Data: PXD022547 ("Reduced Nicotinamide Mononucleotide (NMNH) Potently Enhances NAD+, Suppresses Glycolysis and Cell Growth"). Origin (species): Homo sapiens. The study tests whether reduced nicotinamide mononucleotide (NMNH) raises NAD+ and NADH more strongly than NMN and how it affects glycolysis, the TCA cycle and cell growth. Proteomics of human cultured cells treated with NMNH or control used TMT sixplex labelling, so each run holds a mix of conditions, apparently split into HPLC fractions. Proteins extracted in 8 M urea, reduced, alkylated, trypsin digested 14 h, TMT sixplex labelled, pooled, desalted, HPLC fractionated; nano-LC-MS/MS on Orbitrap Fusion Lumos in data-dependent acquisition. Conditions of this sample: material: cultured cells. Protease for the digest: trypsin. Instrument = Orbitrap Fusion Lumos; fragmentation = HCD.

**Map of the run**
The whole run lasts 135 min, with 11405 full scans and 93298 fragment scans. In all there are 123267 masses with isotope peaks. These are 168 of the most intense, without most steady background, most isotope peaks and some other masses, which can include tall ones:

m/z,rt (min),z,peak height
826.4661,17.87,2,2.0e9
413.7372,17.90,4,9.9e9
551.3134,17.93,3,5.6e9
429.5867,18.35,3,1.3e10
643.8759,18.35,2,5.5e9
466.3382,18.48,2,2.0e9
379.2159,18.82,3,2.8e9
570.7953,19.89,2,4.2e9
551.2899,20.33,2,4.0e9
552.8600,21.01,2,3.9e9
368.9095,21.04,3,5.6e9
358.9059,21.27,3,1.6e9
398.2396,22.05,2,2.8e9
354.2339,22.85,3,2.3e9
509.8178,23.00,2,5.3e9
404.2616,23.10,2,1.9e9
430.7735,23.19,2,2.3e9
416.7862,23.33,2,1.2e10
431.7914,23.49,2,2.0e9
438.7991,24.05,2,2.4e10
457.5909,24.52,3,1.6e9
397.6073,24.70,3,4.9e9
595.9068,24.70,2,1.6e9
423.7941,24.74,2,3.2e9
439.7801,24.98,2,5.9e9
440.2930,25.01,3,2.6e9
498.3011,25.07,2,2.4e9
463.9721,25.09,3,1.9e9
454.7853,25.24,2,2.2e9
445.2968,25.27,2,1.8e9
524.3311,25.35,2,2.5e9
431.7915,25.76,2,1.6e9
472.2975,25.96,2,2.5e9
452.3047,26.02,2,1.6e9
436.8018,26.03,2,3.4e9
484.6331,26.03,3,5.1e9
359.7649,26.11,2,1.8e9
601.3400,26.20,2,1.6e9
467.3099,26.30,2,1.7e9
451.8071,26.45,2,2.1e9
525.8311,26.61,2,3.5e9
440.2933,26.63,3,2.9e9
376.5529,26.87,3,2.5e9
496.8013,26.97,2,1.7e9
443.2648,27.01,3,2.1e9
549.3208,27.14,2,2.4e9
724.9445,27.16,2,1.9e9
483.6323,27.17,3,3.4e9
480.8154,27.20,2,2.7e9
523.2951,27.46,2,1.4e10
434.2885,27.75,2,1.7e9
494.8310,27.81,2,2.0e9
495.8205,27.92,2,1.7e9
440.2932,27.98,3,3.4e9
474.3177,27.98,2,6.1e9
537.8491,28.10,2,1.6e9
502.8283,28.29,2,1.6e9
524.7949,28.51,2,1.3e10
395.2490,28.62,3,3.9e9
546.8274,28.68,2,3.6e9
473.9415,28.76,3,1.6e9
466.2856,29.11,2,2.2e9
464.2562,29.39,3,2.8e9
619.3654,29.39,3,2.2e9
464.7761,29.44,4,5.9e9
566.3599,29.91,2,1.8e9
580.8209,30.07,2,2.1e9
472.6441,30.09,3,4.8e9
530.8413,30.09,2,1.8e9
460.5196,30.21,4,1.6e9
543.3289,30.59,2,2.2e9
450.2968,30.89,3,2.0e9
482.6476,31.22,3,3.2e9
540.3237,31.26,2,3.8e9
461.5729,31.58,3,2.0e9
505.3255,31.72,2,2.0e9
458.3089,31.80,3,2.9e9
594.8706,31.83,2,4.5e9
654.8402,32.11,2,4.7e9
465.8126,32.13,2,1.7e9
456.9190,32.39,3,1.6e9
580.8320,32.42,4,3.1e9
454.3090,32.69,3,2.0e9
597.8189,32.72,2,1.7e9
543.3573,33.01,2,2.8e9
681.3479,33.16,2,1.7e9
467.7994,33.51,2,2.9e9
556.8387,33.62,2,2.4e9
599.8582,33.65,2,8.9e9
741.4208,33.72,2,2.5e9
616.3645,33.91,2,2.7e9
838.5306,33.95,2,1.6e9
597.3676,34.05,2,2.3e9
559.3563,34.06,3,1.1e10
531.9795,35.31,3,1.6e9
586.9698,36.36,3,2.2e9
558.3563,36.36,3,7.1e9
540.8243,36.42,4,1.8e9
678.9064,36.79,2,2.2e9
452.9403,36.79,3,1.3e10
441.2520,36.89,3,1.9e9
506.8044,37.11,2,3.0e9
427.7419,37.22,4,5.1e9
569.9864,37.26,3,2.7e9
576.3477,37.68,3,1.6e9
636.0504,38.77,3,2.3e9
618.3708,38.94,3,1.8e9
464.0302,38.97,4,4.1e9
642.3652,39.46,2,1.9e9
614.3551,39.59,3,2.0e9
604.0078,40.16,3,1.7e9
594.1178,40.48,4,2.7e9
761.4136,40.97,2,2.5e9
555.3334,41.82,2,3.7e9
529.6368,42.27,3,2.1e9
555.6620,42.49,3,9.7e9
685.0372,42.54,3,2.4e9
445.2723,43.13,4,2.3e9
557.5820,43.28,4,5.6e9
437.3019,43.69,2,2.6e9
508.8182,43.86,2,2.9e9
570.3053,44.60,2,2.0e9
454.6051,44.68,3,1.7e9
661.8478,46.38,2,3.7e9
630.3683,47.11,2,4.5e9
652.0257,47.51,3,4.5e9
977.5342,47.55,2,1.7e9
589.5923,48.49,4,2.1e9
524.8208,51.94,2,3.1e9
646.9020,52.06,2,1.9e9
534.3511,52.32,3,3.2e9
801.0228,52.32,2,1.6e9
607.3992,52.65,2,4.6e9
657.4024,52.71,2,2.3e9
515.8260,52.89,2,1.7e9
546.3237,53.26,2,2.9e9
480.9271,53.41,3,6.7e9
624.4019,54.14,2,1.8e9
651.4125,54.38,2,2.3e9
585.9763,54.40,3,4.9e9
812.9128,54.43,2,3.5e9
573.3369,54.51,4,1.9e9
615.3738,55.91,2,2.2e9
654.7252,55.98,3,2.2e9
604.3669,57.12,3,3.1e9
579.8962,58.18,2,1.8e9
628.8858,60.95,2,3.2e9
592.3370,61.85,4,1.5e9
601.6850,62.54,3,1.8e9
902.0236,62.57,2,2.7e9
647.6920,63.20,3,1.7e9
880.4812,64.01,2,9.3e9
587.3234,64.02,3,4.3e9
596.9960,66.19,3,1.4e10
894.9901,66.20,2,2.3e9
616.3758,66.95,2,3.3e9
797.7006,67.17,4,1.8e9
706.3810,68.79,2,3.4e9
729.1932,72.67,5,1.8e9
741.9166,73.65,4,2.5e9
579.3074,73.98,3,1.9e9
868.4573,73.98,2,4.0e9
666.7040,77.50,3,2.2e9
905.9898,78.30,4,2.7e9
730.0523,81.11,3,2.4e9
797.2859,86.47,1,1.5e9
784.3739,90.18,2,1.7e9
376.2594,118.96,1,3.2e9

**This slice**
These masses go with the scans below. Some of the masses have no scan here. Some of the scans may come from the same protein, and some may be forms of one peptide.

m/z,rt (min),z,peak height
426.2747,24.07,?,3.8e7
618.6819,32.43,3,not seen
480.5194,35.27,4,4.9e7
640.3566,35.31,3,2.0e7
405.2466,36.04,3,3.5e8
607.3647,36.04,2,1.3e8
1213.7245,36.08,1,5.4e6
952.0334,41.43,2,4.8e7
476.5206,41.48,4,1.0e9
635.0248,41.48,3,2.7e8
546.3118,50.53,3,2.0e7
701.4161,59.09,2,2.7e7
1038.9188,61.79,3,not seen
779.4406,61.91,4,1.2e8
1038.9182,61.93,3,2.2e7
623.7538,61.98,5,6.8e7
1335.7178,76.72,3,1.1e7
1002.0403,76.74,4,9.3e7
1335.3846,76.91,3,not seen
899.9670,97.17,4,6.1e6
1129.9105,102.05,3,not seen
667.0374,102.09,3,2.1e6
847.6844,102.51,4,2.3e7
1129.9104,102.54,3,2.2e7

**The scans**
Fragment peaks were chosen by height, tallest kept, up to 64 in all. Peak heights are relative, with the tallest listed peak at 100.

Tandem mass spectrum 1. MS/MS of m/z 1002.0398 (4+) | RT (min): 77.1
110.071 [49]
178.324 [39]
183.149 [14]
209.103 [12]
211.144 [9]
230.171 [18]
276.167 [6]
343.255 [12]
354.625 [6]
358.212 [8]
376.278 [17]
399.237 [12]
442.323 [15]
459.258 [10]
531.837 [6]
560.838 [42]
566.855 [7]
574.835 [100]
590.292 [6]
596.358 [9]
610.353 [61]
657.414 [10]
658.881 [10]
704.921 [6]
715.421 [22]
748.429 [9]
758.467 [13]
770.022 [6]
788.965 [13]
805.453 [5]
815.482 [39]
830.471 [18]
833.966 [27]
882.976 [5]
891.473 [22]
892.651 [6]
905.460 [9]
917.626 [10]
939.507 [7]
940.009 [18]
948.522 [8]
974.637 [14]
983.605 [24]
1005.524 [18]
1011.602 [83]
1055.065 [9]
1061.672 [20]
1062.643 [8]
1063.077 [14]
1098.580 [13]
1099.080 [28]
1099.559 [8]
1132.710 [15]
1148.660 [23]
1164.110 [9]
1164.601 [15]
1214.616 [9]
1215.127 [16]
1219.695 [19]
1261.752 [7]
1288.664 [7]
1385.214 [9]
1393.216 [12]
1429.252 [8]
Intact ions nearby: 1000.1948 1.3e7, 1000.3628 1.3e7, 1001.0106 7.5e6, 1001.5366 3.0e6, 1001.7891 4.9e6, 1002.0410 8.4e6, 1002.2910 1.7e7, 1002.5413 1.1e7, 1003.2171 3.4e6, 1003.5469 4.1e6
Peptide call: (tmt)-LVSQTGPVHAPIFTMSVEVDGNSFEASGPSK(tmt)K(tmt) at M+1
Reliability: 99%
Peak identities: 110.07 -> imm H, 183.15 -> int PI-CO, 209.10 -> int HA, 211.14 -> int PI, 230.17 -> whole tag, 343.26 -> b1, 358.21 -> int PIF, 376.28 -> y1, 442.32 -> b2, 459.26 -> int PIFT, 566.86 -> y7++, 574.84 -> b9++, 610.35 -> b10++, 657.41 -> b4, 658.88 -> b11++, 704.92 -> y9++, 715.42 -> b12++, 748.43 -> y10++, 758.47 -> b5, 788.97 -> b13++, 805.45 -> y11++, 815.48 -> b6, 830.47 -> b14-H2O++, 833.97 -> y12++, 882.98 -> y13-NH3++, 891.47 -> y13++, 917.63 -> y4, 939.51 -> b16-H2O++, 940.01 -> b16-NH3++, 948.52 -> b16++, 974.64 -> y5, 983.61 -> a8, 1005.52 -> y15++, 1011.60 -> b8, 1055.07 -> y16++, 1061.67 -> y6, 1098.58 -> y17++, 1099.08 -> y17++ iso1, 1132.71 -> y7, 1148.66 -> b9, 1164.11 -> y18++, 1214.62 -> y19++, 1215.13 -> y19++ iso1, 1219.70 -> b10, 1261.75 -> y8, 1393.22 -> y22++

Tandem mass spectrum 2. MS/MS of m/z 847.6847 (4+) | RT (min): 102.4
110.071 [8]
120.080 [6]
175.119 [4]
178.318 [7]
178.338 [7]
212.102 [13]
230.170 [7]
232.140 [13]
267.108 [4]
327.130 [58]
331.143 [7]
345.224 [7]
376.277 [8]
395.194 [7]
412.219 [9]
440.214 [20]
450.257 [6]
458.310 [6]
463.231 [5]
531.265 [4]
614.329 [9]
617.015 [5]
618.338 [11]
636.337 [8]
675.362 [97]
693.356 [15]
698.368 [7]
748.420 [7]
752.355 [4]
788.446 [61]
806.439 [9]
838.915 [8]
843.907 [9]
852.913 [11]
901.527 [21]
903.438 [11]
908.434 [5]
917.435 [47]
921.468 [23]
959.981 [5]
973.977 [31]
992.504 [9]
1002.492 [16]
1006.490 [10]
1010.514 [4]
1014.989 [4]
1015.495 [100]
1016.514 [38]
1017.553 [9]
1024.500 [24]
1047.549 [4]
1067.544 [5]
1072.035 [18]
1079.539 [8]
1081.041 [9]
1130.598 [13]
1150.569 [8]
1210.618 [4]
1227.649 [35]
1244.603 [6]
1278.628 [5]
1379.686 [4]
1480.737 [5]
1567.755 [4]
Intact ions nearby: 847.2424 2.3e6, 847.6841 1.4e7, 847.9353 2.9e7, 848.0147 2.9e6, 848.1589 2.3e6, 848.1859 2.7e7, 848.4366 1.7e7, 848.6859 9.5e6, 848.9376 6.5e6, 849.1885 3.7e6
Peptide call: (tmt)-GYWGLDASAQTTSHELTIPNDLIGC(cam)IIGR
Reliability: 99%
Peak identities: 110.07 -> imm H, 175.12 -> y1, 212.10 -> int PN, 230.17 -> whole tag, 232.14 -> y2, 267.11 -> int HE, 327.13 -> int PND, 331.14 -> int IGC(cam), 345.22 -> y3, 440.21 -> int IPND, 450.26 -> b2, 458.31 -> y4, 614.33 -> y11++, 618.34 -> y5, 636.34 -> b3, 675.36 -> y6, 693.36 -> b4, 788.45 -> y7, 806.44 -> b5, 843.91 -> b14-H2O++, 852.91 -> b14++, 901.53 -> y8, 908.43 -> b15-H2O++, 917.44 -> b15++, 921.47 -> b6, 973.98 -> b16++, 992.50 -> b7, 1015.50 -> b17-H2O++, 1024.50 -> b17++, 1072.04 -> b18-H2O++, 1079.54 -> b8, 1081.04 -> b18++, 1130.60 -> y10, 1150.57 -> b9, 1210.62 -> y11-NH3, 1227.65 -> y11, 1278.63 -> b10, 1379.69 -> b11, 1480.74 -> b12, 1567.76 -> b13

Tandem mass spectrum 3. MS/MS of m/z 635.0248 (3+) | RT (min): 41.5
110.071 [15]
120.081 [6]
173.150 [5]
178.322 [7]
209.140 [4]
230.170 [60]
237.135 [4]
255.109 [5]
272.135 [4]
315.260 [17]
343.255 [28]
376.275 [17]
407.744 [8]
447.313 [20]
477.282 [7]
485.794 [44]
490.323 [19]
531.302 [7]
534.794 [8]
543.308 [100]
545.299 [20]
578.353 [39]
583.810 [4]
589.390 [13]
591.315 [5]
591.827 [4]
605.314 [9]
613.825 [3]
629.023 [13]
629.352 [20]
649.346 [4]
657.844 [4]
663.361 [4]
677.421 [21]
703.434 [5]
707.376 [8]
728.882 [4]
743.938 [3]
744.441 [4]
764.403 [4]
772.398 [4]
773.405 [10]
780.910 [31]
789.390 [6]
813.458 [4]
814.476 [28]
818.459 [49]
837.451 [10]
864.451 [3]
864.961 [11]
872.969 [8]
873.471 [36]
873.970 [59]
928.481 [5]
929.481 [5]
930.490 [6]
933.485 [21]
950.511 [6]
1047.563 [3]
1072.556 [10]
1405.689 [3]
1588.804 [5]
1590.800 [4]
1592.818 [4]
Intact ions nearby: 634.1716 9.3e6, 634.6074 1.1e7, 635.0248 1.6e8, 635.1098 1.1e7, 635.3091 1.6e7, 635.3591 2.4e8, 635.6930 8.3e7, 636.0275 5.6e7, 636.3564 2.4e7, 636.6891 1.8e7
Peptide call: (tmt)-IFVNDDRHVMAK(tmt)
Reliability: 99%
Peak identities: 110.07 -> imm H, 120.08 -> imm F, 209.14 -> int HV-CO, 230.17 -> whole tag, 237.14 -> int HV, 272.14 -> int DR, 315.26 -> a1, 343.26 -> b1, 376.28 -> y1, 407.74 -> y5++, 447.31 -> y2, 477.28 -> y6-NH3++, 485.79 -> y6++, 490.32 -> b2, 534.79 -> y7-NH3++, 543.31 -> y7++, 545.30 -> b7++, 578.35 -> y3, 589.39 -> b3, 605.31 -> b8-NH3++, 613.83 -> b8++, 629.02 -> precursor-H2O+++, 629.35 -> precursor-NH3+++, 657.84 -> y9++, 663.36 -> b9++, 677.42 -> y4, 703.43 -> b4, 707.38 -> y10++, 728.88 -> b10++, 764.40 -> b11++, 772.40 -> y11-NH3++, 780.91 -> y11++, 814.48 -> y5, 818.46 -> b5, 933.49 -> b6, 1072.56 -> b7-NH3

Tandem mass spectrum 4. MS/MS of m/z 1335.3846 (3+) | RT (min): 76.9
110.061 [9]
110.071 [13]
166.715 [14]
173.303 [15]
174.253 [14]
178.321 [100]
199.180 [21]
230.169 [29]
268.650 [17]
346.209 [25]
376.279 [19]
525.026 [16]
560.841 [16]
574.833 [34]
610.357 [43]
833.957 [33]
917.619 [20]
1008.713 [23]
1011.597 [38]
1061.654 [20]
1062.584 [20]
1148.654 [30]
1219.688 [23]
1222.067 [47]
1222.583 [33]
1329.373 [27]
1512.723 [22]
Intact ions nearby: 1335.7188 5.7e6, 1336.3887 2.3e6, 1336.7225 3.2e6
Peptide call: (tmt)-LVSQTGPVHAPIFTMSVEVDGNSFEASGPSK(tmt)K(tmt)
Reliability: 90%
Peak identities: 110.07 -> imm H, 230.17 -> whole tag, 376.28 -> y1, 574.83 -> b9++, 610.36 -> b10++, 833.96 -> y12++, 917.62 -> y4, 1011.60 -> b8, 1061.65 -> y6, 1062.58 -> b18++, 1148.65 -> b9, 1219.69 -> b10, 1329.37 -> precursor-H2O+++

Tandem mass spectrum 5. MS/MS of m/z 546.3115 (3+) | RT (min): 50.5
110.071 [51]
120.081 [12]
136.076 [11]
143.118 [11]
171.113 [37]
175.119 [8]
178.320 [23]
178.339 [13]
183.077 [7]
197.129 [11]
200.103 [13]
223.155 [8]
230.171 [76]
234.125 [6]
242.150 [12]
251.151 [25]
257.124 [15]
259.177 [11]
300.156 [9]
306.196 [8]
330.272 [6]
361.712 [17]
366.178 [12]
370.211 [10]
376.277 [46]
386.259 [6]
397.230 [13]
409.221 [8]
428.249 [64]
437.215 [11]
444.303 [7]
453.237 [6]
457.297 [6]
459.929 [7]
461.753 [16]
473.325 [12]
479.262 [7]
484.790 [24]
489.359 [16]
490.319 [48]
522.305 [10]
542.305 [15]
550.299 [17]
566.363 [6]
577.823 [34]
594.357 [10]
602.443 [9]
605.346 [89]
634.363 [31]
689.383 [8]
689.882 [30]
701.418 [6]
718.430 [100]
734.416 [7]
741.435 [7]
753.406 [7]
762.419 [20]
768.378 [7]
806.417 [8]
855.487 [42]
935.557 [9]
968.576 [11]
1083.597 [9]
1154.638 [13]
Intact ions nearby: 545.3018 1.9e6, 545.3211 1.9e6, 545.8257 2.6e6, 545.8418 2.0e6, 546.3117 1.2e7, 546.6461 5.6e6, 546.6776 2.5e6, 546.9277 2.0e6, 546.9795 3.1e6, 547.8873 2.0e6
Peptide call: LGAQLADLHLDNK(tmt)
Reliability: 99%
Peak identities: 110.07 -> imm H, 143.12 -> a2, 171.11 -> b2, 200.10 -> int AQ, 223.16 -> int LH-CO, 230.17 -> whole tag, 242.15 -> b3, 251.15 -> int LH, 257.12 -> int GAQ, 300.16 -> int LAD, 366.18 -> int DLH, 370.21 -> b4, 376.28 -> y1, 428.25 -> y5++, 437.22 -> int ADLH, 479.26 -> int DLHL, 484.79 -> y6++, 490.32 -> y2, 542.31 -> y7++, 577.82 -> y8++, 605.35 -> y3, 634.36 -> y9++, 689.38 -> y10-H2O++, 689.88 -> y10-NH3++, 718.43 -> y4, 762.42 -> y12++, 855.49 -> y5, 968.58 -> y6, 1083.60 -> y7, 1154.64 -> y8

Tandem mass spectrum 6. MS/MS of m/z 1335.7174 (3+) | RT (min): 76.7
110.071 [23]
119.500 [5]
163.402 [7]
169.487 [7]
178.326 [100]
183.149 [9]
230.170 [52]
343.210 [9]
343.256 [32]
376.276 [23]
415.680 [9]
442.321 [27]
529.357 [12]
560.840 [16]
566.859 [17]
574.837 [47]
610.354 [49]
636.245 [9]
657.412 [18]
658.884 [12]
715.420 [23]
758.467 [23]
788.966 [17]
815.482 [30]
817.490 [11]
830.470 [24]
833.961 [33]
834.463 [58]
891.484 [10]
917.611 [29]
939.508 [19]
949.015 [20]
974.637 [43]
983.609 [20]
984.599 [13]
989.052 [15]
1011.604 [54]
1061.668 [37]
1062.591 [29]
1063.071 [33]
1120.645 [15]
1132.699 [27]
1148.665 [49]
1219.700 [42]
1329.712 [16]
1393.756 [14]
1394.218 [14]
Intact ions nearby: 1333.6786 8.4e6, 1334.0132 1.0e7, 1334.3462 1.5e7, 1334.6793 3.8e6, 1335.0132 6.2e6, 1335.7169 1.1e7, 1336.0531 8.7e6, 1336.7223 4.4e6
Peptide call: (tmt)-LVSQTGPVHAPIFTMSVEVDGNSFEASGPSK(tmt)K(tmt) at M+1
Reliability: 99%
Peak identities: 110.07 -> imm H, 230.17 -> whole tag, 343.26 -> b1, 376.28 -> y1, 442.32 -> b2, 529.36 -> b3, 566.86 -> y7++, 574.84 -> b9++, 610.35 -> b10++, 657.41 -> b4, 658.88 -> b11++, 715.42 -> b12++, 758.47 -> b5, 788.97 -> b13++, 815.48 -> b6, 830.47 -> b14-H2O++, 833.96 -> y12++, 834.46 -> y12++ iso1, 891.48 -> y13++, 917.61 -> y4, 939.51 -> b16-H2O++, 974.64 -> y5, 983.61 -> a8, 989.05 -> b17-H2O++, 1011.60 -> b8, 1061.67 -> y6, 1062.59 -> b18++, 1132.70 -> y7, 1148.67 -> b9, 1219.70 -> b10, 1329.71 -> precursor-NH3+++

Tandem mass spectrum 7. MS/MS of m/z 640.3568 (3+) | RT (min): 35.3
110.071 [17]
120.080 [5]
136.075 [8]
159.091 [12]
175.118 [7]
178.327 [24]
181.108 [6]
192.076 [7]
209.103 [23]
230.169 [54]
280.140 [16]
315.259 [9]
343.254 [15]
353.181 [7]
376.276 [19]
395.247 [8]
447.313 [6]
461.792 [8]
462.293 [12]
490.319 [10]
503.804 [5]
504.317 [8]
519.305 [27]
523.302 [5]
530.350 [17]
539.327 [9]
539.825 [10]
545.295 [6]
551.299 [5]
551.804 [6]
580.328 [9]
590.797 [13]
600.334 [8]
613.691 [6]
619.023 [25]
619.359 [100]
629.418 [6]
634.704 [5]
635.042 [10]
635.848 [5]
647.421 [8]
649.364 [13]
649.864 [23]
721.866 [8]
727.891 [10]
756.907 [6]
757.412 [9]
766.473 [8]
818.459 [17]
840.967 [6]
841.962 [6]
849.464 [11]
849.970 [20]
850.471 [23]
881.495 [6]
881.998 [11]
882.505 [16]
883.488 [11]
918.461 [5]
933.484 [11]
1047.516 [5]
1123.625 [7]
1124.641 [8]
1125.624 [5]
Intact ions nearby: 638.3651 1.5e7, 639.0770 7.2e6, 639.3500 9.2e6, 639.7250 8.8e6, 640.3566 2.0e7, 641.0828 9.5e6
Against scan 3, this peptide measures about 16.00 Da heavier. Recurring here: that scan's b1, b2, b5, b6, b7++, y1 and y2. Shifted by that mass, divided by the ion's charge: scan 3's y7++ to 551.30.
Peptide call: (tmt)-IFVNDDRHVM(ox)AK(tmt)
Reliability: 90%
Peak identities: 110.07 -> imm H, 120.08 -> imm F, 230.17 -> whole tag, 315.26 -> a1, 343.25 -> b1, 376.28 -> y1, 447.31 -> y2, 490.32 -> b2, 519.31 -> y7-CH4SO++, 530.35 -> y3-CH4SO, 545.30 -> b7++, 551.30 -> y7++, 551.80 -> y7++ iso1, 619.02 -> precursor-CH4SO+++, 629.42 -> y4-CH4SO, 766.47 -> y5-CH4SO, 818.46 -> b5, 933.48 -> b6

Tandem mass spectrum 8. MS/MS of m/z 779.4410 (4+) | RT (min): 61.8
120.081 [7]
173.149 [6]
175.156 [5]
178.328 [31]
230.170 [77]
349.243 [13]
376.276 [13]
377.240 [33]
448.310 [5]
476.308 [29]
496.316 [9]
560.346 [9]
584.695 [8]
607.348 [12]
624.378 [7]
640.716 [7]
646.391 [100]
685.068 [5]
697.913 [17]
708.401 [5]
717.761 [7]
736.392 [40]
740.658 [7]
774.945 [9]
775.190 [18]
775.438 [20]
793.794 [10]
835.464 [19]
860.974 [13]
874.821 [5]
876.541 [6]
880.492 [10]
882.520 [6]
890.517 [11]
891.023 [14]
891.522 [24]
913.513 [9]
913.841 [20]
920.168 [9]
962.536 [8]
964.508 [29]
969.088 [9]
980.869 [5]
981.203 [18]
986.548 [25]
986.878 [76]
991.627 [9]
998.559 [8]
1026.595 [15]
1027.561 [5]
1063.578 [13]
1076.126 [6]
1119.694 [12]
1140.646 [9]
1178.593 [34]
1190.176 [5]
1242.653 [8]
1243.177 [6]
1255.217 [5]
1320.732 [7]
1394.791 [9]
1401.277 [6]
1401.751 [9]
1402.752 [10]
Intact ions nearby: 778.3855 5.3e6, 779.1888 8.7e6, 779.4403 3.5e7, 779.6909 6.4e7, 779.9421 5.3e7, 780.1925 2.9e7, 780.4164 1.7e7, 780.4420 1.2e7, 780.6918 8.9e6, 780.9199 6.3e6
Peptide call: (tmt)-FVMEVEVDGQK(tmt)FQGAGSNK(tmt)K(tmt)
Reliability: 99%
Peak identities: 120.08 -> imm F, 230.17 -> whole tag, 349.24 -> a1, 376.28 -> y1, 377.24 -> b1, 448.31 -> a2, 476.31 -> b2, 496.32 -> y5++, 560.35 -> y7++, 584.70 -> y10+++, 607.35 -> b3, 624.38 -> y8++, 646.39 -> y12+++, 697.91 -> y9++, 708.40 -> a4, 717.76 -> y14+++, 736.39 -> b4, 774.95 -> precursor-H2O++++, 775.19 -> precursor-NH3++++, 775.44 -> precursor-NH3++++ iso1, 793.79 -> y16+++, 835.46 -> b5, 860.97 -> b11++, 876.54 -> y10++, 880.49 -> y18+++, 913.51 -> y19+++, 913.84 -> b19+++, 964.51 -> b6, 969.09 -> y12++, 991.63 -> y5, 1026.60 -> y13++, 1063.58 -> b7, 1076.13 -> y14++, 1119.69 -> y7, 1140.65 -> y15++, 1178.59 -> b8, 1190.18 -> y16++, 1394.79 -> y9

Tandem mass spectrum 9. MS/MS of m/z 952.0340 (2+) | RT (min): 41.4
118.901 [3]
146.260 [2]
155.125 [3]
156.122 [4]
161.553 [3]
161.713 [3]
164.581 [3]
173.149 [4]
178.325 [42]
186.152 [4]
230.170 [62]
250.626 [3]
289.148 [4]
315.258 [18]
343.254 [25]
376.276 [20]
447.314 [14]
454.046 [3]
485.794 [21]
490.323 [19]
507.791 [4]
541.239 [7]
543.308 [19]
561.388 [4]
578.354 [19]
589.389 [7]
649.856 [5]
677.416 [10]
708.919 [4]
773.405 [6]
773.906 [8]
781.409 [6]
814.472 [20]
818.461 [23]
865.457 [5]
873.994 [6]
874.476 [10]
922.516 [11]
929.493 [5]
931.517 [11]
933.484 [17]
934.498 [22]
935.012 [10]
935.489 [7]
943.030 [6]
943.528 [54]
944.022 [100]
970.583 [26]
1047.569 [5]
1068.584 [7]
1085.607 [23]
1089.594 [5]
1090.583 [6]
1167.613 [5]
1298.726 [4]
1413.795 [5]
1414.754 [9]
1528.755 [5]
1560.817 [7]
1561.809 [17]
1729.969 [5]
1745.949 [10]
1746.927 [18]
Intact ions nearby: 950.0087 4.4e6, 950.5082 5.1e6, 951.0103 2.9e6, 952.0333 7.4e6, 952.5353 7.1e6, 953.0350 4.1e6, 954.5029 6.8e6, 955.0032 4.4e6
The same neutral mass as scan 3, in a different charge state and at about the same time. Recurring here: scan 3's b5, b6, y1, y2, y3, y4, y6++ and y7++.
Peptide call: (tmt)-IFVNDDRHVMAK(tmt)
Reliability: 99%
Peak identities: 230.17 -> whole tag, 315.26 -> a1, 343.25 -> b1, 376.28 -> y1, 447.31 -> y2, 485.79 -> y6++, 490.32 -> b2, 543.31 -> y7++, 578.35 -> y3, 589.39 -> b3, 677.42 -> y4, 818.46 -> b5, 933.48 -> b6, 943.03 -> precursor-H2O++, 943.53 -> precursor-NH3++, 944.02 -> precursor-NH3++ iso1, 970.58 -> y6, 1068.58 -> y7-NH3, 1085.61 -> y7, 1089.59 -> b7, 1560.82 -> y11

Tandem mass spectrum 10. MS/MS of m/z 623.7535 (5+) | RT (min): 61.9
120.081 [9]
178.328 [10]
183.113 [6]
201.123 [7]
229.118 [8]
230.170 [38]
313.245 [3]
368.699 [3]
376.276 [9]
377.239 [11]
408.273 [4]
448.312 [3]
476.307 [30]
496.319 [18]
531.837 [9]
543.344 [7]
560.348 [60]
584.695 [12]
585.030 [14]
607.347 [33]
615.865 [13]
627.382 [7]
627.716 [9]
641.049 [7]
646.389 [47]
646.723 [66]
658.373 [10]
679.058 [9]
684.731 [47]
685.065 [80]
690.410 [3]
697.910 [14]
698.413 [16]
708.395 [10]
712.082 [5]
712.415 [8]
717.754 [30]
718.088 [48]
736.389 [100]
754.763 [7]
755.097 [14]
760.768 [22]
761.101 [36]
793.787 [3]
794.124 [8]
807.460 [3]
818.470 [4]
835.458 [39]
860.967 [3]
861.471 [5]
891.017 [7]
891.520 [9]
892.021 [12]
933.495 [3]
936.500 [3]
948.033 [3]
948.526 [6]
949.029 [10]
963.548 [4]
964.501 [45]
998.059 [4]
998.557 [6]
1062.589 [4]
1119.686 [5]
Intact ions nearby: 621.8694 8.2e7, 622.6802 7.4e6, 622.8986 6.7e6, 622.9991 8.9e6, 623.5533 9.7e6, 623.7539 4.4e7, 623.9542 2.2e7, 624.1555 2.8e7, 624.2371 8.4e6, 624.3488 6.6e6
The same neutral mass as scan 8, in a different charge state and at about the same time. The peaks in common include that scan's y5++, y7, y7++, y9++, y10+++, y12+++, y14+++ and y16+++.
Peptide call: (tmt)-FVMEVEVDGQK(tmt)FQGAGSNK(tmt)K(tmt)
Reliability: 99%
Peak identities: 120.08 -> imm F, 201.12 -> int EV-CO, 229.12 -> int EV, 230.17 -> whole tag, 376.28 -> y1, 377.24 -> b1, 448.31 -> a2, 476.31 -> b2, 496.32 -> y5++, 531.84 -> y6++, 543.34 -> int GQK(tmt), 560.35 -> y7++, 584.70 -> y10+++, 585.03 -> y10+++ iso1, 607.35 -> b3, 615.87 -> y8-NH3++, 627.38 -> y11+++, 627.72 -> y11+++ iso1, 646.39 -> y12+++, 646.72 -> y12+++ iso1, 658.37 -> int DGQK(tmt), 684.73 -> y13+++, 685.07 -> y13+++ iso1, 690.41 -> int GQK(tmt)F, 697.91 -> y9++, 698.41 -> y9++ iso1, 708.40 -> a4, 717.75 -> y14+++, 718.09 -> y14+++ iso1, 736.39 -> b4, 760.77 -> y15+++, 761.10 -> y15+++ iso1, 793.79 -> y16+++, 794.12 -> y16+++ iso1, 807.46 -> a5, 835.46 -> b5, 860.97 -> b11++, 861.47 -> b11++ iso1, 936.50 -> a6, 964.50 -> b6, 1119.69 -> y7

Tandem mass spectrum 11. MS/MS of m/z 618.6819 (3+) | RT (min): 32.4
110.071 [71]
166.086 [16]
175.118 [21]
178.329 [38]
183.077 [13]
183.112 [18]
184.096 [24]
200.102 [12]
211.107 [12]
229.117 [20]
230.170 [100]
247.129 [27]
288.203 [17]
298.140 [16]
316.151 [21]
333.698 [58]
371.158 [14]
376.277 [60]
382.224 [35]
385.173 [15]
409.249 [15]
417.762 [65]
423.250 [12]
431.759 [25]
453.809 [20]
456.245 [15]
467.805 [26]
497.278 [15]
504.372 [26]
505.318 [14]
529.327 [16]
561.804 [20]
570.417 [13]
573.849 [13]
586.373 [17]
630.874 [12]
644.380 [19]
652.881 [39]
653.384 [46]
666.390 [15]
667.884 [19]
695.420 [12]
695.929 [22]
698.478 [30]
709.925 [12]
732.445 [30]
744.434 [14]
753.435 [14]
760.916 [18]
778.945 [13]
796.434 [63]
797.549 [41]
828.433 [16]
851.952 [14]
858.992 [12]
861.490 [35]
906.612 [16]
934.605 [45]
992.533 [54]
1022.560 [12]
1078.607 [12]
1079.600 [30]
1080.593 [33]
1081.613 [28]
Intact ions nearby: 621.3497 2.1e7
Peptide call: HGK(tmt)NPVMELNEK(tmt)
Reliability: 99%
Peak identities: 110.07 -> imm H, 230.17 -> whole tag, 333.70 -> b4++, 376.28 -> y1, 382.22 -> b5++, 423.25 -> b6-NH3++, 431.76 -> b6++, 497.28 -> b7++, 505.32 -> y2, 529.33 -> int GK(tmt)N, 561.80 -> b8++, 666.39 -> b4, 732.45 -> y4, 858.99 -> y11++, 861.49 -> y5, 992.53 -> y6

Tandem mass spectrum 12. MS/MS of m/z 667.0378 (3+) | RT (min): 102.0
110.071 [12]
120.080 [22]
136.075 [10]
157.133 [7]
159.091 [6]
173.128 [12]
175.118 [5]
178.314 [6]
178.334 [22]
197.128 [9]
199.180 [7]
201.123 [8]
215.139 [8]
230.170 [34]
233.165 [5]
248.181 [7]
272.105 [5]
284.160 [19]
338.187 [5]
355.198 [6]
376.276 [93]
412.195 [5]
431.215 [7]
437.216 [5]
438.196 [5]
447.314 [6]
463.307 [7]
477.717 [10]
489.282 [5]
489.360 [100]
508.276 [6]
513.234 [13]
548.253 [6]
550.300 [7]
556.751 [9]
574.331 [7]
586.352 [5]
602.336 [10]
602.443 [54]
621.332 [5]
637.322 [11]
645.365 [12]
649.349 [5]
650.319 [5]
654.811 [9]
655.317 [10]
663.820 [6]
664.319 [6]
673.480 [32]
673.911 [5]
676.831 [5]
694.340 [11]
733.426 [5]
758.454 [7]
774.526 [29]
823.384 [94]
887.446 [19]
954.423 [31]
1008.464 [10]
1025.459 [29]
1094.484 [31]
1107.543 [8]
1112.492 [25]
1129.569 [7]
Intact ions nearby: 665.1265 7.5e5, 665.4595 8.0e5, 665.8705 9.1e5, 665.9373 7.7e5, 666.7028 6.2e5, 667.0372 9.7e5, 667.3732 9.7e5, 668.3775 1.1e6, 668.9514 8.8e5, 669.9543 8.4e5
Peptide call: (tmt)-MFEGEMASLTAILK(tmt)
Reliability: 99%
Peak identities: 120.08 -> imm F, 173.13 -> int SL-CO, 197.13 -> int LT-H2O, 201.12 -> int SL, 215.14 -> int LT, 230.17 -> whole tag, 376.28 -> y1, 489.36 -> y2, 508.28 -> b2, 602.44 -> y3, 637.32 -> b3, 673.48 -> y4, 694.34 -> b4, 774.53 -> y5, 823.38 -> b5, 954.42 -> b6, 1025.46 -> b7, 1094.48 -> b8-H2O, 1112.49 -> b8

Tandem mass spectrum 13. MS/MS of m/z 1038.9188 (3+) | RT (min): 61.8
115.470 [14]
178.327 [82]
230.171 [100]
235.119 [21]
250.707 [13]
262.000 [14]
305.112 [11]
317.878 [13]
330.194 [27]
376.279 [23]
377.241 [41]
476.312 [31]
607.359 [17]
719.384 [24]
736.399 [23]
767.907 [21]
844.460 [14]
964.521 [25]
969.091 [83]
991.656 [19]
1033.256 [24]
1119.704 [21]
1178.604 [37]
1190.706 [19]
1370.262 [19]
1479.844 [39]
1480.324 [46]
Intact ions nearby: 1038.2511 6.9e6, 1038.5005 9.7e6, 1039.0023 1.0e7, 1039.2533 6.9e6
Same neutral mass as scan 8, in a different charge state and at about the same time. Shared peaks include scan 8's b2, b3, b4, b6, b8, y1, y7 and y12++.
Peptide call: (tmt)-FVMEVEVDGQK(tmt)FQGAGSNK(tmt)K(tmt)
Reliability: 90%
Peak identities: 230.17 -> whole tag, 376.28 -> y1, 377.24 -> b1, 476.31 -> b2, 607.36 -> b3, 736.40 -> b4, 964.52 -> b6, 969.09 -> y12++, 991.66 -> y5, 1033.26 -> precursor-NH3+++, 1119.70 -> y7, 1178.60 -> b8, 1370.26 -> b19++

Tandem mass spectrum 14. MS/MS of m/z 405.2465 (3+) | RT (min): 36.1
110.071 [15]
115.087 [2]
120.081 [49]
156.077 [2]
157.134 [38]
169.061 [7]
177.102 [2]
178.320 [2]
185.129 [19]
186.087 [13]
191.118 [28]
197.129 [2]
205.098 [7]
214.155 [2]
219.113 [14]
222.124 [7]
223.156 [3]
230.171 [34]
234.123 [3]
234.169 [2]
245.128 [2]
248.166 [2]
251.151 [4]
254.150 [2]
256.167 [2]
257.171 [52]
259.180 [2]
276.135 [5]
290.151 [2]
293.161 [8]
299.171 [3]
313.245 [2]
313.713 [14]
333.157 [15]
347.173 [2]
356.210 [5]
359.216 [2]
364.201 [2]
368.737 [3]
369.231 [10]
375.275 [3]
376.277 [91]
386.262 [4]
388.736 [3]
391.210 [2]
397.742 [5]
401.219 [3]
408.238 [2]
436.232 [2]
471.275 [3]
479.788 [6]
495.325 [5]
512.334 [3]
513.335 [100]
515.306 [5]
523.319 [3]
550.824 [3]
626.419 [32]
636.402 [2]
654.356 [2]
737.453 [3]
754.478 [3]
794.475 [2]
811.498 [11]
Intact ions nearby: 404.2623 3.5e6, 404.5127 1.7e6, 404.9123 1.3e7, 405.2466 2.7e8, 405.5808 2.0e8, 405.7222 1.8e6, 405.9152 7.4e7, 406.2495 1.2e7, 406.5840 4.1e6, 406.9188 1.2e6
Peptide call: LAAFGQLHK(tmt)
Reliability: 99%
Peak identities: 110.07 -> imm H, 120.08 -> imm F, 157.13 -> a2, 177.10 -> int FG-CO, 185.13 -> b2, 186.09 -> int GQ, 191.12 -> int AF-CO, 205.10 -> int FG, 219.11 -> int AF, 223.16 -> int LH-CO, 230.17 -> whole tag, 251.15 -> int LH, 256.17 -> b3, 257.17 -> y2++, 276.14 -> int AFG, 290.15 -> int AAF, 299.17 -> int GQL, 313.71 -> y3++, 333.16 -> int FGQ, 347.17 -> int AAFG, 369.23 -> y4-NH3++, 376.28 -> y1, 397.74 -> y5-NH3++, 436.23 -> int GQLH, 471.28 -> y6-NH3++, 479.79 -> y6++, 495.33 -> y2-H2O, 513.34 -> y2, 515.31 -> y7++, 550.82 -> y8++, 626.42 -> y3, 737.45 -> y4-NH3, 754.48 -> y4, 794.48 -> y5-NH3, 811.50 -> y5

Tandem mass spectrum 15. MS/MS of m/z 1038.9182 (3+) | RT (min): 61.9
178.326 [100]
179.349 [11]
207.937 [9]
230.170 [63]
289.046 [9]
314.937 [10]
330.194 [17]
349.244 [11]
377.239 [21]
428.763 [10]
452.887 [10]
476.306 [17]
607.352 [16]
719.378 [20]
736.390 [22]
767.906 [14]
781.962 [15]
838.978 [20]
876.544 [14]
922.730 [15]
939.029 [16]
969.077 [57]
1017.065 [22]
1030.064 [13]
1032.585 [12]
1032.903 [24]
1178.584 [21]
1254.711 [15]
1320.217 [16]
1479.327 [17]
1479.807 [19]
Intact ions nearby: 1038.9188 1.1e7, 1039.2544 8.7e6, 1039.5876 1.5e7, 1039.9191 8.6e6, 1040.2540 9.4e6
Same neutral mass as scan 10, at another charge and at about the same time. The peaks in common include that scan's b1, b2, b3 and b4.
Peptide call: (tmt)-FVMEVEVDGQK(tmt)FQGAGSNK(tmt)K(tmt)
Reliability: 90%
Peak identities: 230.17 -> whole tag, 349.24 -> a1, 377.24 -> b1, 476.31 -> b2, 607.35 -> b3, 736.39 -> b4, 876.54 -> y10++, 969.08 -> y12++, 1032.90 -> precursor-H2O+++, 1178.58 -> b8, 1254.71 -> y17++, 1320.22 -> y18++

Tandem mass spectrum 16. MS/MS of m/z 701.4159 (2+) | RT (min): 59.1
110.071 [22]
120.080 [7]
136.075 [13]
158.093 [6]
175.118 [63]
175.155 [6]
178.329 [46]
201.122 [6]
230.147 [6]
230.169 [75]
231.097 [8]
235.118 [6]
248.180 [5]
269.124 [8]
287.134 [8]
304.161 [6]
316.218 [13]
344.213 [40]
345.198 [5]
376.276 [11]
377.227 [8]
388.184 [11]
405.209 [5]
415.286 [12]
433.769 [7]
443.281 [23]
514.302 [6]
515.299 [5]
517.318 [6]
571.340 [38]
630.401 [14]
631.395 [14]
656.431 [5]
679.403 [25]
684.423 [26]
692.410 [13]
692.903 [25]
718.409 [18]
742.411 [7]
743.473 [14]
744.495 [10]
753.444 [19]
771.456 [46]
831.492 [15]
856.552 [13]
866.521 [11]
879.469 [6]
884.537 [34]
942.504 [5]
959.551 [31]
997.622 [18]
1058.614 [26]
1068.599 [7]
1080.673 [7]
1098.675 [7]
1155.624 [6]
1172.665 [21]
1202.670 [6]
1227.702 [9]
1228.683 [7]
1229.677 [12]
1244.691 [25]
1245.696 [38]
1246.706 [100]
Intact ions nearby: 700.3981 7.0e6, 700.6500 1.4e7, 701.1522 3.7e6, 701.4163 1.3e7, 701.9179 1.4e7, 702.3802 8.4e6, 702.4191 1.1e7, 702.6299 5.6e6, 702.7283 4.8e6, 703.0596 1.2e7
Peptide call: (tmt)-NVQLSLLTER
Reliability: 99%
Peak identities: 158.09 -> y1-NH3, 175.12 -> y1, 201.12 -> int LS, 230.17 -> whole tag, 231.10 -> int TE, 287.13 -> y2-NH3, 304.16 -> y2, 316.22 -> a1, 344.21 -> b1, 388.18 -> y3-NH3, 405.21 -> y3, 415.29 -> a2, 443.28 -> b2, 571.34 -> b3, 656.43 -> a4, 684.42 -> b4, 692.41 -> precursor-H2O++, 692.90 -> precursor-NH3++, 718.41 -> y6, 753.44 -> b5-H2O, 771.46 -> b5, 831.49 -> y7, 866.52 -> b6-H2O, 884.54 -> b6, 959.55 -> y8, 997.62 -> b7, 1058.61 -> y9, 1098.68 -> b8

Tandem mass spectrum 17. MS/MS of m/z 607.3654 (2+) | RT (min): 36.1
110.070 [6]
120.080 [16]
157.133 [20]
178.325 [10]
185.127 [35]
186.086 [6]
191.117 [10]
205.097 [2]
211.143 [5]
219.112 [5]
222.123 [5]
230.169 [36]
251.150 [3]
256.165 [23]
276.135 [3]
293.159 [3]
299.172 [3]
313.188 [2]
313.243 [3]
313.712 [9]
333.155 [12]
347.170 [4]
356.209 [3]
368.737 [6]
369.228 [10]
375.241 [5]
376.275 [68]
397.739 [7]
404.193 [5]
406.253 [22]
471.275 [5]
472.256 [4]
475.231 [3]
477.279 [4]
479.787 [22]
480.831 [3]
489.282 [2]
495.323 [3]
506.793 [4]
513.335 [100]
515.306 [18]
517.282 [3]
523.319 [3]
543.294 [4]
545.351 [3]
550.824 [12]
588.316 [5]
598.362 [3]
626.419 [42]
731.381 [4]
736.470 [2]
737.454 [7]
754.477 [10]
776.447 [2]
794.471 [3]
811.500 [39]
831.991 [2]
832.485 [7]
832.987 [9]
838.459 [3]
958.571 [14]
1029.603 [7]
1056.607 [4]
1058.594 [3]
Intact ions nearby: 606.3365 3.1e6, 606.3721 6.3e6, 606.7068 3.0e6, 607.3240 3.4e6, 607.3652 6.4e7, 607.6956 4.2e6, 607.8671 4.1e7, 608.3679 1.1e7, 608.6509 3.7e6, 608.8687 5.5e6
The same neutral mass as scan 14, at another charge and at about the same time. Shared peaks include that scan's y1, y2, y3, y4, y5, y6++, y7++ and y8++.
Peptide call: LAAFGQLHK(tmt)
Reliability: 99%
Peak identities: 110.07 -> imm H, 120.08 -> imm F, 157.13 -> a2, 185.13 -> b2, 186.09 -> int GQ, 191.12 -> int AF-CO, 205.10 -> int FG, 219.11 -> int AF, 230.17 -> whole tag, 251.15 -> int LH, 256.17 -> b3, 276.14 -> int AFG, 299.17 -> int GQL, 333.16 -> int FGQ, 347.17 -> int AAFG, 369.23 -> y4-NH3++, 376.28 -> y1, 397.74 -> y5-NH3++, 404.19 -> int AFGQ, 406.25 -> y5++, 471.28 -> y6-NH3++, 479.79 -> y6++, 495.32 -> y2-H2O, 506.79 -> y7-NH3++, 513.34 -> y2, 515.31 -> y7++, 550.82 -> y8++, 588.32 -> b6, 598.36 -> precursor-H2O++, 626.42 -> y3, 736.47 -> y4-H2O, 737.45 -> y4-NH3, 754.48 -> y4, 794.47 -> y5-NH3, 811.50 -> y5, 838.46 -> b8, 958.57 -> y6, 1029.60 -> y7

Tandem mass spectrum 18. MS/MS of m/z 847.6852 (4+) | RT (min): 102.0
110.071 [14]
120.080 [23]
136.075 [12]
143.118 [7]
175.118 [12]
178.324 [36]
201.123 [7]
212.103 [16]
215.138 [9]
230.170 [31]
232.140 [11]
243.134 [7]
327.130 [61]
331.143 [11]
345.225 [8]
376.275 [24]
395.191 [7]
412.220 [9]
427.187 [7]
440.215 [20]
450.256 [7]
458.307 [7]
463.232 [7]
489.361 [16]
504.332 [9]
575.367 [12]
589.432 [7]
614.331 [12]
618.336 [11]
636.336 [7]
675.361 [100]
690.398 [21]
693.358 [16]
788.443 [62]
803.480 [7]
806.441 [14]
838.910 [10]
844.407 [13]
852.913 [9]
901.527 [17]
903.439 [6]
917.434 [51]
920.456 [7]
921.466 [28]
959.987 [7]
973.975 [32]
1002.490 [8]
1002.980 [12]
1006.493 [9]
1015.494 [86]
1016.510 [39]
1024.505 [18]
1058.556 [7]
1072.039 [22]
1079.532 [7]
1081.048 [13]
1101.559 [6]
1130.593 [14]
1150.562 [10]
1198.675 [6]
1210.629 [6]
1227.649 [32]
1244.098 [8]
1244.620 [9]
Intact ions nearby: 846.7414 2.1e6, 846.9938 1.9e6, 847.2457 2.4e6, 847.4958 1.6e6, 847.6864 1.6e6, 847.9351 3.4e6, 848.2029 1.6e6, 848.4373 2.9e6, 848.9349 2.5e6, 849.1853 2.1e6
The same precursor as scan 2 and at about the same time. Recurring here: scan 2's y4, y5, y6, y7, y8, y10, y11 and y11++.
Peptide call: (tmt)-GYWGLDASAQTTSHELTIPNDLIGC(cam)IIGR
Reliability: 99%
Peak identities: 110.07 -> imm H, 136.08 -> imm Y, 175.12 -> y1, 212.10 -> int PN, 215.14 -> int LT, 230.17 -> whole tag, 232.14 -> y2, 243.13 -> int EL, 327.13 -> int PND, 331.14 -> int IGC(cam), 345.23 -> y3, 440.22 -> int IPND, 450.26 -> b2, 458.31 -> y4, 614.33 -> y11++, 618.34 -> y5, 636.34 -> b3, 675.36 -> y6, 693.36 -> b4, 788.44 -> y7, 806.44 -> b5, 844.41 -> b14-NH3++, 852.91 -> b14++, 901.53 -> y8, 903.44 -> b6-H2O, 917.43 -> b15++, 921.47 -> b6, 973.98 -> b16++, 1015.49 -> b17-H2O++, 1024.51 -> b17++, 1072.04 -> b18-H2O++, 1079.53 -> b8, 1081.05 -> b18++, 1130.59 -> y10, 1150.56 -> b9, 1210.63 -> y11-NH3, 1227.65 -> y11, 1244.10 -> b21++

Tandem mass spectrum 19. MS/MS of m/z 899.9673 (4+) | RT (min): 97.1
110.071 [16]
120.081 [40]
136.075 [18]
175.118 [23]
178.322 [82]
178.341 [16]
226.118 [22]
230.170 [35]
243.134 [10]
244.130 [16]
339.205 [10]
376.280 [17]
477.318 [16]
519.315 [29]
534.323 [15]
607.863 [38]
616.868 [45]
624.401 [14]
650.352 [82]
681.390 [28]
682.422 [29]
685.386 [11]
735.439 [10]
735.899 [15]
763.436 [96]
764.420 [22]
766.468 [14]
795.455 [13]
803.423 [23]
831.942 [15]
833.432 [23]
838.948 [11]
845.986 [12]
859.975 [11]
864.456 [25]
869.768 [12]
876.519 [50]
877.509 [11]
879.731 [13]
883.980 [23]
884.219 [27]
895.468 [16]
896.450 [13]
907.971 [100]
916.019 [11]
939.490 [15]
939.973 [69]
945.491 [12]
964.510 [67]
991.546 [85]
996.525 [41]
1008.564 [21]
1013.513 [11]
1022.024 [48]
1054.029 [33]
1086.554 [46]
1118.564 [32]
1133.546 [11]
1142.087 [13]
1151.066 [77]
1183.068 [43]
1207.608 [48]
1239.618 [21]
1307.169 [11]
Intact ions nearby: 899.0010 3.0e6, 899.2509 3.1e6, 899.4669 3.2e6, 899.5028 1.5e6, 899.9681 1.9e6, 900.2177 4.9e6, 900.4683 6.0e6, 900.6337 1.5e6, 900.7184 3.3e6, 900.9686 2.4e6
Peptide call: AFAMIIDK(tmt)LEEDISSSM(ox)TNSTAASRPPVTLR
Reliability: 90%
Peak identities: 120.08 -> imm F, 175.12 -> y1, 226.12 -> int TAA-H2O, 230.17 -> whole tag, 244.13 -> int TAA, 534.32 -> y10++, 607.86 -> b9-H2O++, 616.87 -> b9++, 681.39 -> b10++, 682.42 -> y6, 685.39 -> y13++, 735.90 -> y14++, 803.42 -> b12++, 859.98 -> b13++, 864.46 -> y17-CH4SO++, 895.47 -> precursor-H2O++++, 896.45 -> y17++, 907.97 -> y18-CH4SO++, 939.97 -> y18++, 964.51 -> y19-CH4SO++, 996.53 -> y19++, 1022.02 -> y20-CH4SO++, 1054.03 -> y20++, 1086.55 -> y21-CH4SO++, 1118.56 -> y21++, 1151.07 -> y22-CH4SO++, 1183.07 -> y22++, 1207.61 -> y23-CH4SO++, 1239.62 -> y23++

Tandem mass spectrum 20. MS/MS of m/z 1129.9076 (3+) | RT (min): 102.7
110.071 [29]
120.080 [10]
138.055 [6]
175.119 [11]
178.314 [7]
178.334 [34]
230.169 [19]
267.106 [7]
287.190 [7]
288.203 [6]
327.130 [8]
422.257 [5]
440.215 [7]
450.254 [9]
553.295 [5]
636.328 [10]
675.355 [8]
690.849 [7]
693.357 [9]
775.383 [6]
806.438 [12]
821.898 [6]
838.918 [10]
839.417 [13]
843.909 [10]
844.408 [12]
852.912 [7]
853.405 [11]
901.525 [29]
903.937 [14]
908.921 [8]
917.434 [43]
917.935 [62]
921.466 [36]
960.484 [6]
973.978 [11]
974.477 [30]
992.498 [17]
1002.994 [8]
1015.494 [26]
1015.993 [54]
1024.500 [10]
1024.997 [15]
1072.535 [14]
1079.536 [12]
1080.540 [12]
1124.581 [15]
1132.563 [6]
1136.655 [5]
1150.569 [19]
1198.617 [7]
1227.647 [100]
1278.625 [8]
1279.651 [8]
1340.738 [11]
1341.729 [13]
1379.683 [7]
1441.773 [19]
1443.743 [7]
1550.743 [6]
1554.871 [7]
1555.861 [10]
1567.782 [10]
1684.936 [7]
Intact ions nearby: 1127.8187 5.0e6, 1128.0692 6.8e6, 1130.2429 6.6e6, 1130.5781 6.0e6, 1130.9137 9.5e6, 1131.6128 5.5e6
The same neutral mass as scan 2, at another charge and at about the same time. Shared peaks include that scan's b14++, b15++, b16++, b17++, y1, y6, y8 and y11.
Peptide call: (tmt)-GYWGLDASAQTTSHELTIPNDLIGC(cam)IIGR
Reliability: 99%
Peak identities: 110.07 -> imm H, 175.12 -> y1, 230.17 -> whole tag, 267.11 -> int HE, 287.19 -> b1, 327.13 -> int PND, 422.26 -> a2, 440.22 -> int IPND, 450.25 -> b2, 553.30 -> int PNDLI, 636.33 -> b3, 675.36 -> y6, 693.36 -> b4, 806.44 -> b5, 843.91 -> b14-H2O++, 844.41 -> b14-NH3++, 852.91 -> b14++, 901.53 -> y8, 908.92 -> b15-NH3++, 917.43 -> b15++, 917.94 -> b15++ iso1, 921.47 -> b6, 973.98 -> b16++, 974.48 -> b7-H2O, 992.50 -> b7, 1015.49 -> b17-H2O++, 1015.99 -> b17-NH3++, 1024.50 -> b17++, 1025.00 -> b17++ iso1, 1072.54 -> b18-NH3++, 1079.54 -> b8, 1080.54 -> b8 iso1, 1132.56 -> b9-H2O, 1150.57 -> b9, 1198.62 -> y22++, 1227.65 -> y11, 1278.63 -> b10, 1340.74 -> y12, 1379.68 -> b11, 1441.77 -> y13, 1550.74 -> b13-NH3, 1554.87 -> y14, 1567.78 -> b13

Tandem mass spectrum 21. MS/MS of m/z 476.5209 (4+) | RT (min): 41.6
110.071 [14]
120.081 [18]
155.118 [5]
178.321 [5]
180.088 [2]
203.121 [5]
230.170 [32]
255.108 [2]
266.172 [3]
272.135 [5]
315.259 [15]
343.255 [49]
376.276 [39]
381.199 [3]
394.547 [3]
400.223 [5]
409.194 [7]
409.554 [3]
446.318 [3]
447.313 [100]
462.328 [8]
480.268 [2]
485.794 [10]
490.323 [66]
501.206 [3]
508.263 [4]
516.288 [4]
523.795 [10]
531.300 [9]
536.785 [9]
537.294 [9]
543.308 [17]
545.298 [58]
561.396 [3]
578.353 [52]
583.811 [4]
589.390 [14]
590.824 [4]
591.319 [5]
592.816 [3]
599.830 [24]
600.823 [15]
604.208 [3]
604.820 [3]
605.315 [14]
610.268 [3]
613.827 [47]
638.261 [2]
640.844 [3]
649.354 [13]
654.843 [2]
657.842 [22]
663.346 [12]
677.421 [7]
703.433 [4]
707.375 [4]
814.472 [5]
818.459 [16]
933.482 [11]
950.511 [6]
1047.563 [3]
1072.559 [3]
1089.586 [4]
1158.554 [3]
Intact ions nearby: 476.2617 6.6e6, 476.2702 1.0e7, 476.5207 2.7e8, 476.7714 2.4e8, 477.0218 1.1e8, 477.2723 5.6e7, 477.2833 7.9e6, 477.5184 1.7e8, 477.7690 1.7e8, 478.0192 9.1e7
Same neutral mass as scan 9, at another charge and at about the same time. The peaks in common include that scan's b6, b7, y1, y2, y3, y4, y6++ and y7++.
Peptide call: (tmt)-IFVNDDRHVMAK(tmt)
Reliability: 99%
Peak identities: 110.07 -> imm H, 120.08 -> imm F, 230.17 -> whole tag, 272.14 -> int DR, 315.26 -> a1, 343.26 -> b1, 376.28 -> y1, 409.19 -> int DRH, 409.55 -> b8+++, 447.31 -> y2, 462.33 -> a2, 485.79 -> y6++, 490.32 -> b2, 501.21 -> int NDDR, 508.26 -> int DRHV, 536.79 -> b7-NH3++, 543.31 -> y7++, 545.30 -> b7++, 561.40 -> a3, 578.35 -> y3, 589.39 -> b3, 600.82 -> y8++, 604.82 -> b8-H2O++, 605.32 -> b8-NH3++, 613.83 -> b8++, 654.84 -> b9-NH3++, 657.84 -> y9++, 677.42 -> y4, 703.43 -> b4, 707.38 -> y10++, 814.47 -> y5, 818.46 -> b5, 933.48 -> b6, 1072.56 -> b7-NH3, 1089.59 -> b7

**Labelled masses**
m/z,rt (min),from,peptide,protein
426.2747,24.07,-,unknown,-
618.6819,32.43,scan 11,HGK(tmt)NPVMELNEK(tmt),ILF3
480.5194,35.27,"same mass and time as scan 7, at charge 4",(tmt)-IFVNDDRHVM(ox)AK(tmt),ILF3
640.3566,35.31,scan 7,(tmt)-IFVNDDRHVM(ox)AK(tmt),ILF3
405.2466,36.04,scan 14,LAAFGQLHK(tmt),ILF3
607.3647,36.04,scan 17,LAAFGQLHK(tmt),ILF3
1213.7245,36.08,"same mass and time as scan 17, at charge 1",LAAFGQLHK(tmt),ILF3
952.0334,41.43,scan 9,(tmt)-IFVNDDRHVMAK(tmt),ILF3
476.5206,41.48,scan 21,(tmt)-IFVNDDRHVMAK(tmt),ILF3
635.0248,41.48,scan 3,(tmt)-IFVNDDRHVMAK(tmt),ILF3
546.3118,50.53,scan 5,LGAQLADLHLDNK(tmt),FN3KRP
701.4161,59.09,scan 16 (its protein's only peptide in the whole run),(tmt)-NVQLSLLTER,MRE11 (rests on one peptide)
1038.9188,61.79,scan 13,(tmt)-FVMEVEVDGQK(tmt)FQGAGSNK(tmt)K(tmt),ILF3
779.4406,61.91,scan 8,(tmt)-FVMEVEVDGQK(tmt)FQGAGSNK(tmt)K(tmt),ILF3
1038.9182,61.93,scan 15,(tmt)-FVMEVEVDGQK(tmt)FQGAGSNK(tmt)K(tmt),ILF3
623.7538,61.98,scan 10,(tmt)-FVMEVEVDGQK(tmt)FQGAGSNK(tmt)K(tmt),ILF3
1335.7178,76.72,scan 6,(tmt)-LVSQTGPVHAPIFTMSVEVDGNSFEASGPSK(tmt)K(tmt) at M+1,ILF3
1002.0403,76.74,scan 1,(tmt)-LVSQTGPVHAPIFTMSVEVDGNSFEASGPSK(tmt)K(tmt) at M+1,ILF3
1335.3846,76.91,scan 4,(tmt)-LVSQTGPVHAPIFTMSVEVDGNSFEASGPSK(tmt)K(tmt),ILF3
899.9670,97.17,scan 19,AFAMIIDK(tmt)LEEDISSSM(ox)TNSTAASRPPVTLR,PCBP2
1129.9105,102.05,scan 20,(tmt)-GYWGLDASAQTTSHELTIPNDLIGC(cam)IIGR,PCBP2
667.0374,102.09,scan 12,(tmt)-MFEGEMASLTAILK(tmt),FN3KRP
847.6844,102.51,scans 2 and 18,(tmt)-GYWGLDASAQTTSHELTIPNDLIGC(cam)IIGR,PCBP2
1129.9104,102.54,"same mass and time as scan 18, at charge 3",(tmt)-GYWGLDASAQTTSHELTIPNDLIGC(cam)IIGR,PCBP2

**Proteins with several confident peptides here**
- Scans 1, 3, 4, 6, 7, 8, 9, 10, 11, 13, 14, 15, 17 and 21: 5 peptides of Interleukin enhancer-binding factor 3 (ILF3, Q12906). These scans cover residues 6-17, 324-332, 420-451, 524-535 and 555-574 of its 894 residues.
- Scans 2, 18, 19 and 20: 2 peptides of Poly(rC)-binding protein 2 (PCBP2, Q15366). These scans cover residues 71-101 and 277-305 of its 365 residues.
- Scans 5 and 12: 2 peptides of Ketosamine-3-kinase (FN3KRP, Q9HA64). These scans cover residues 51-64 and 103-115 of its 309 residues.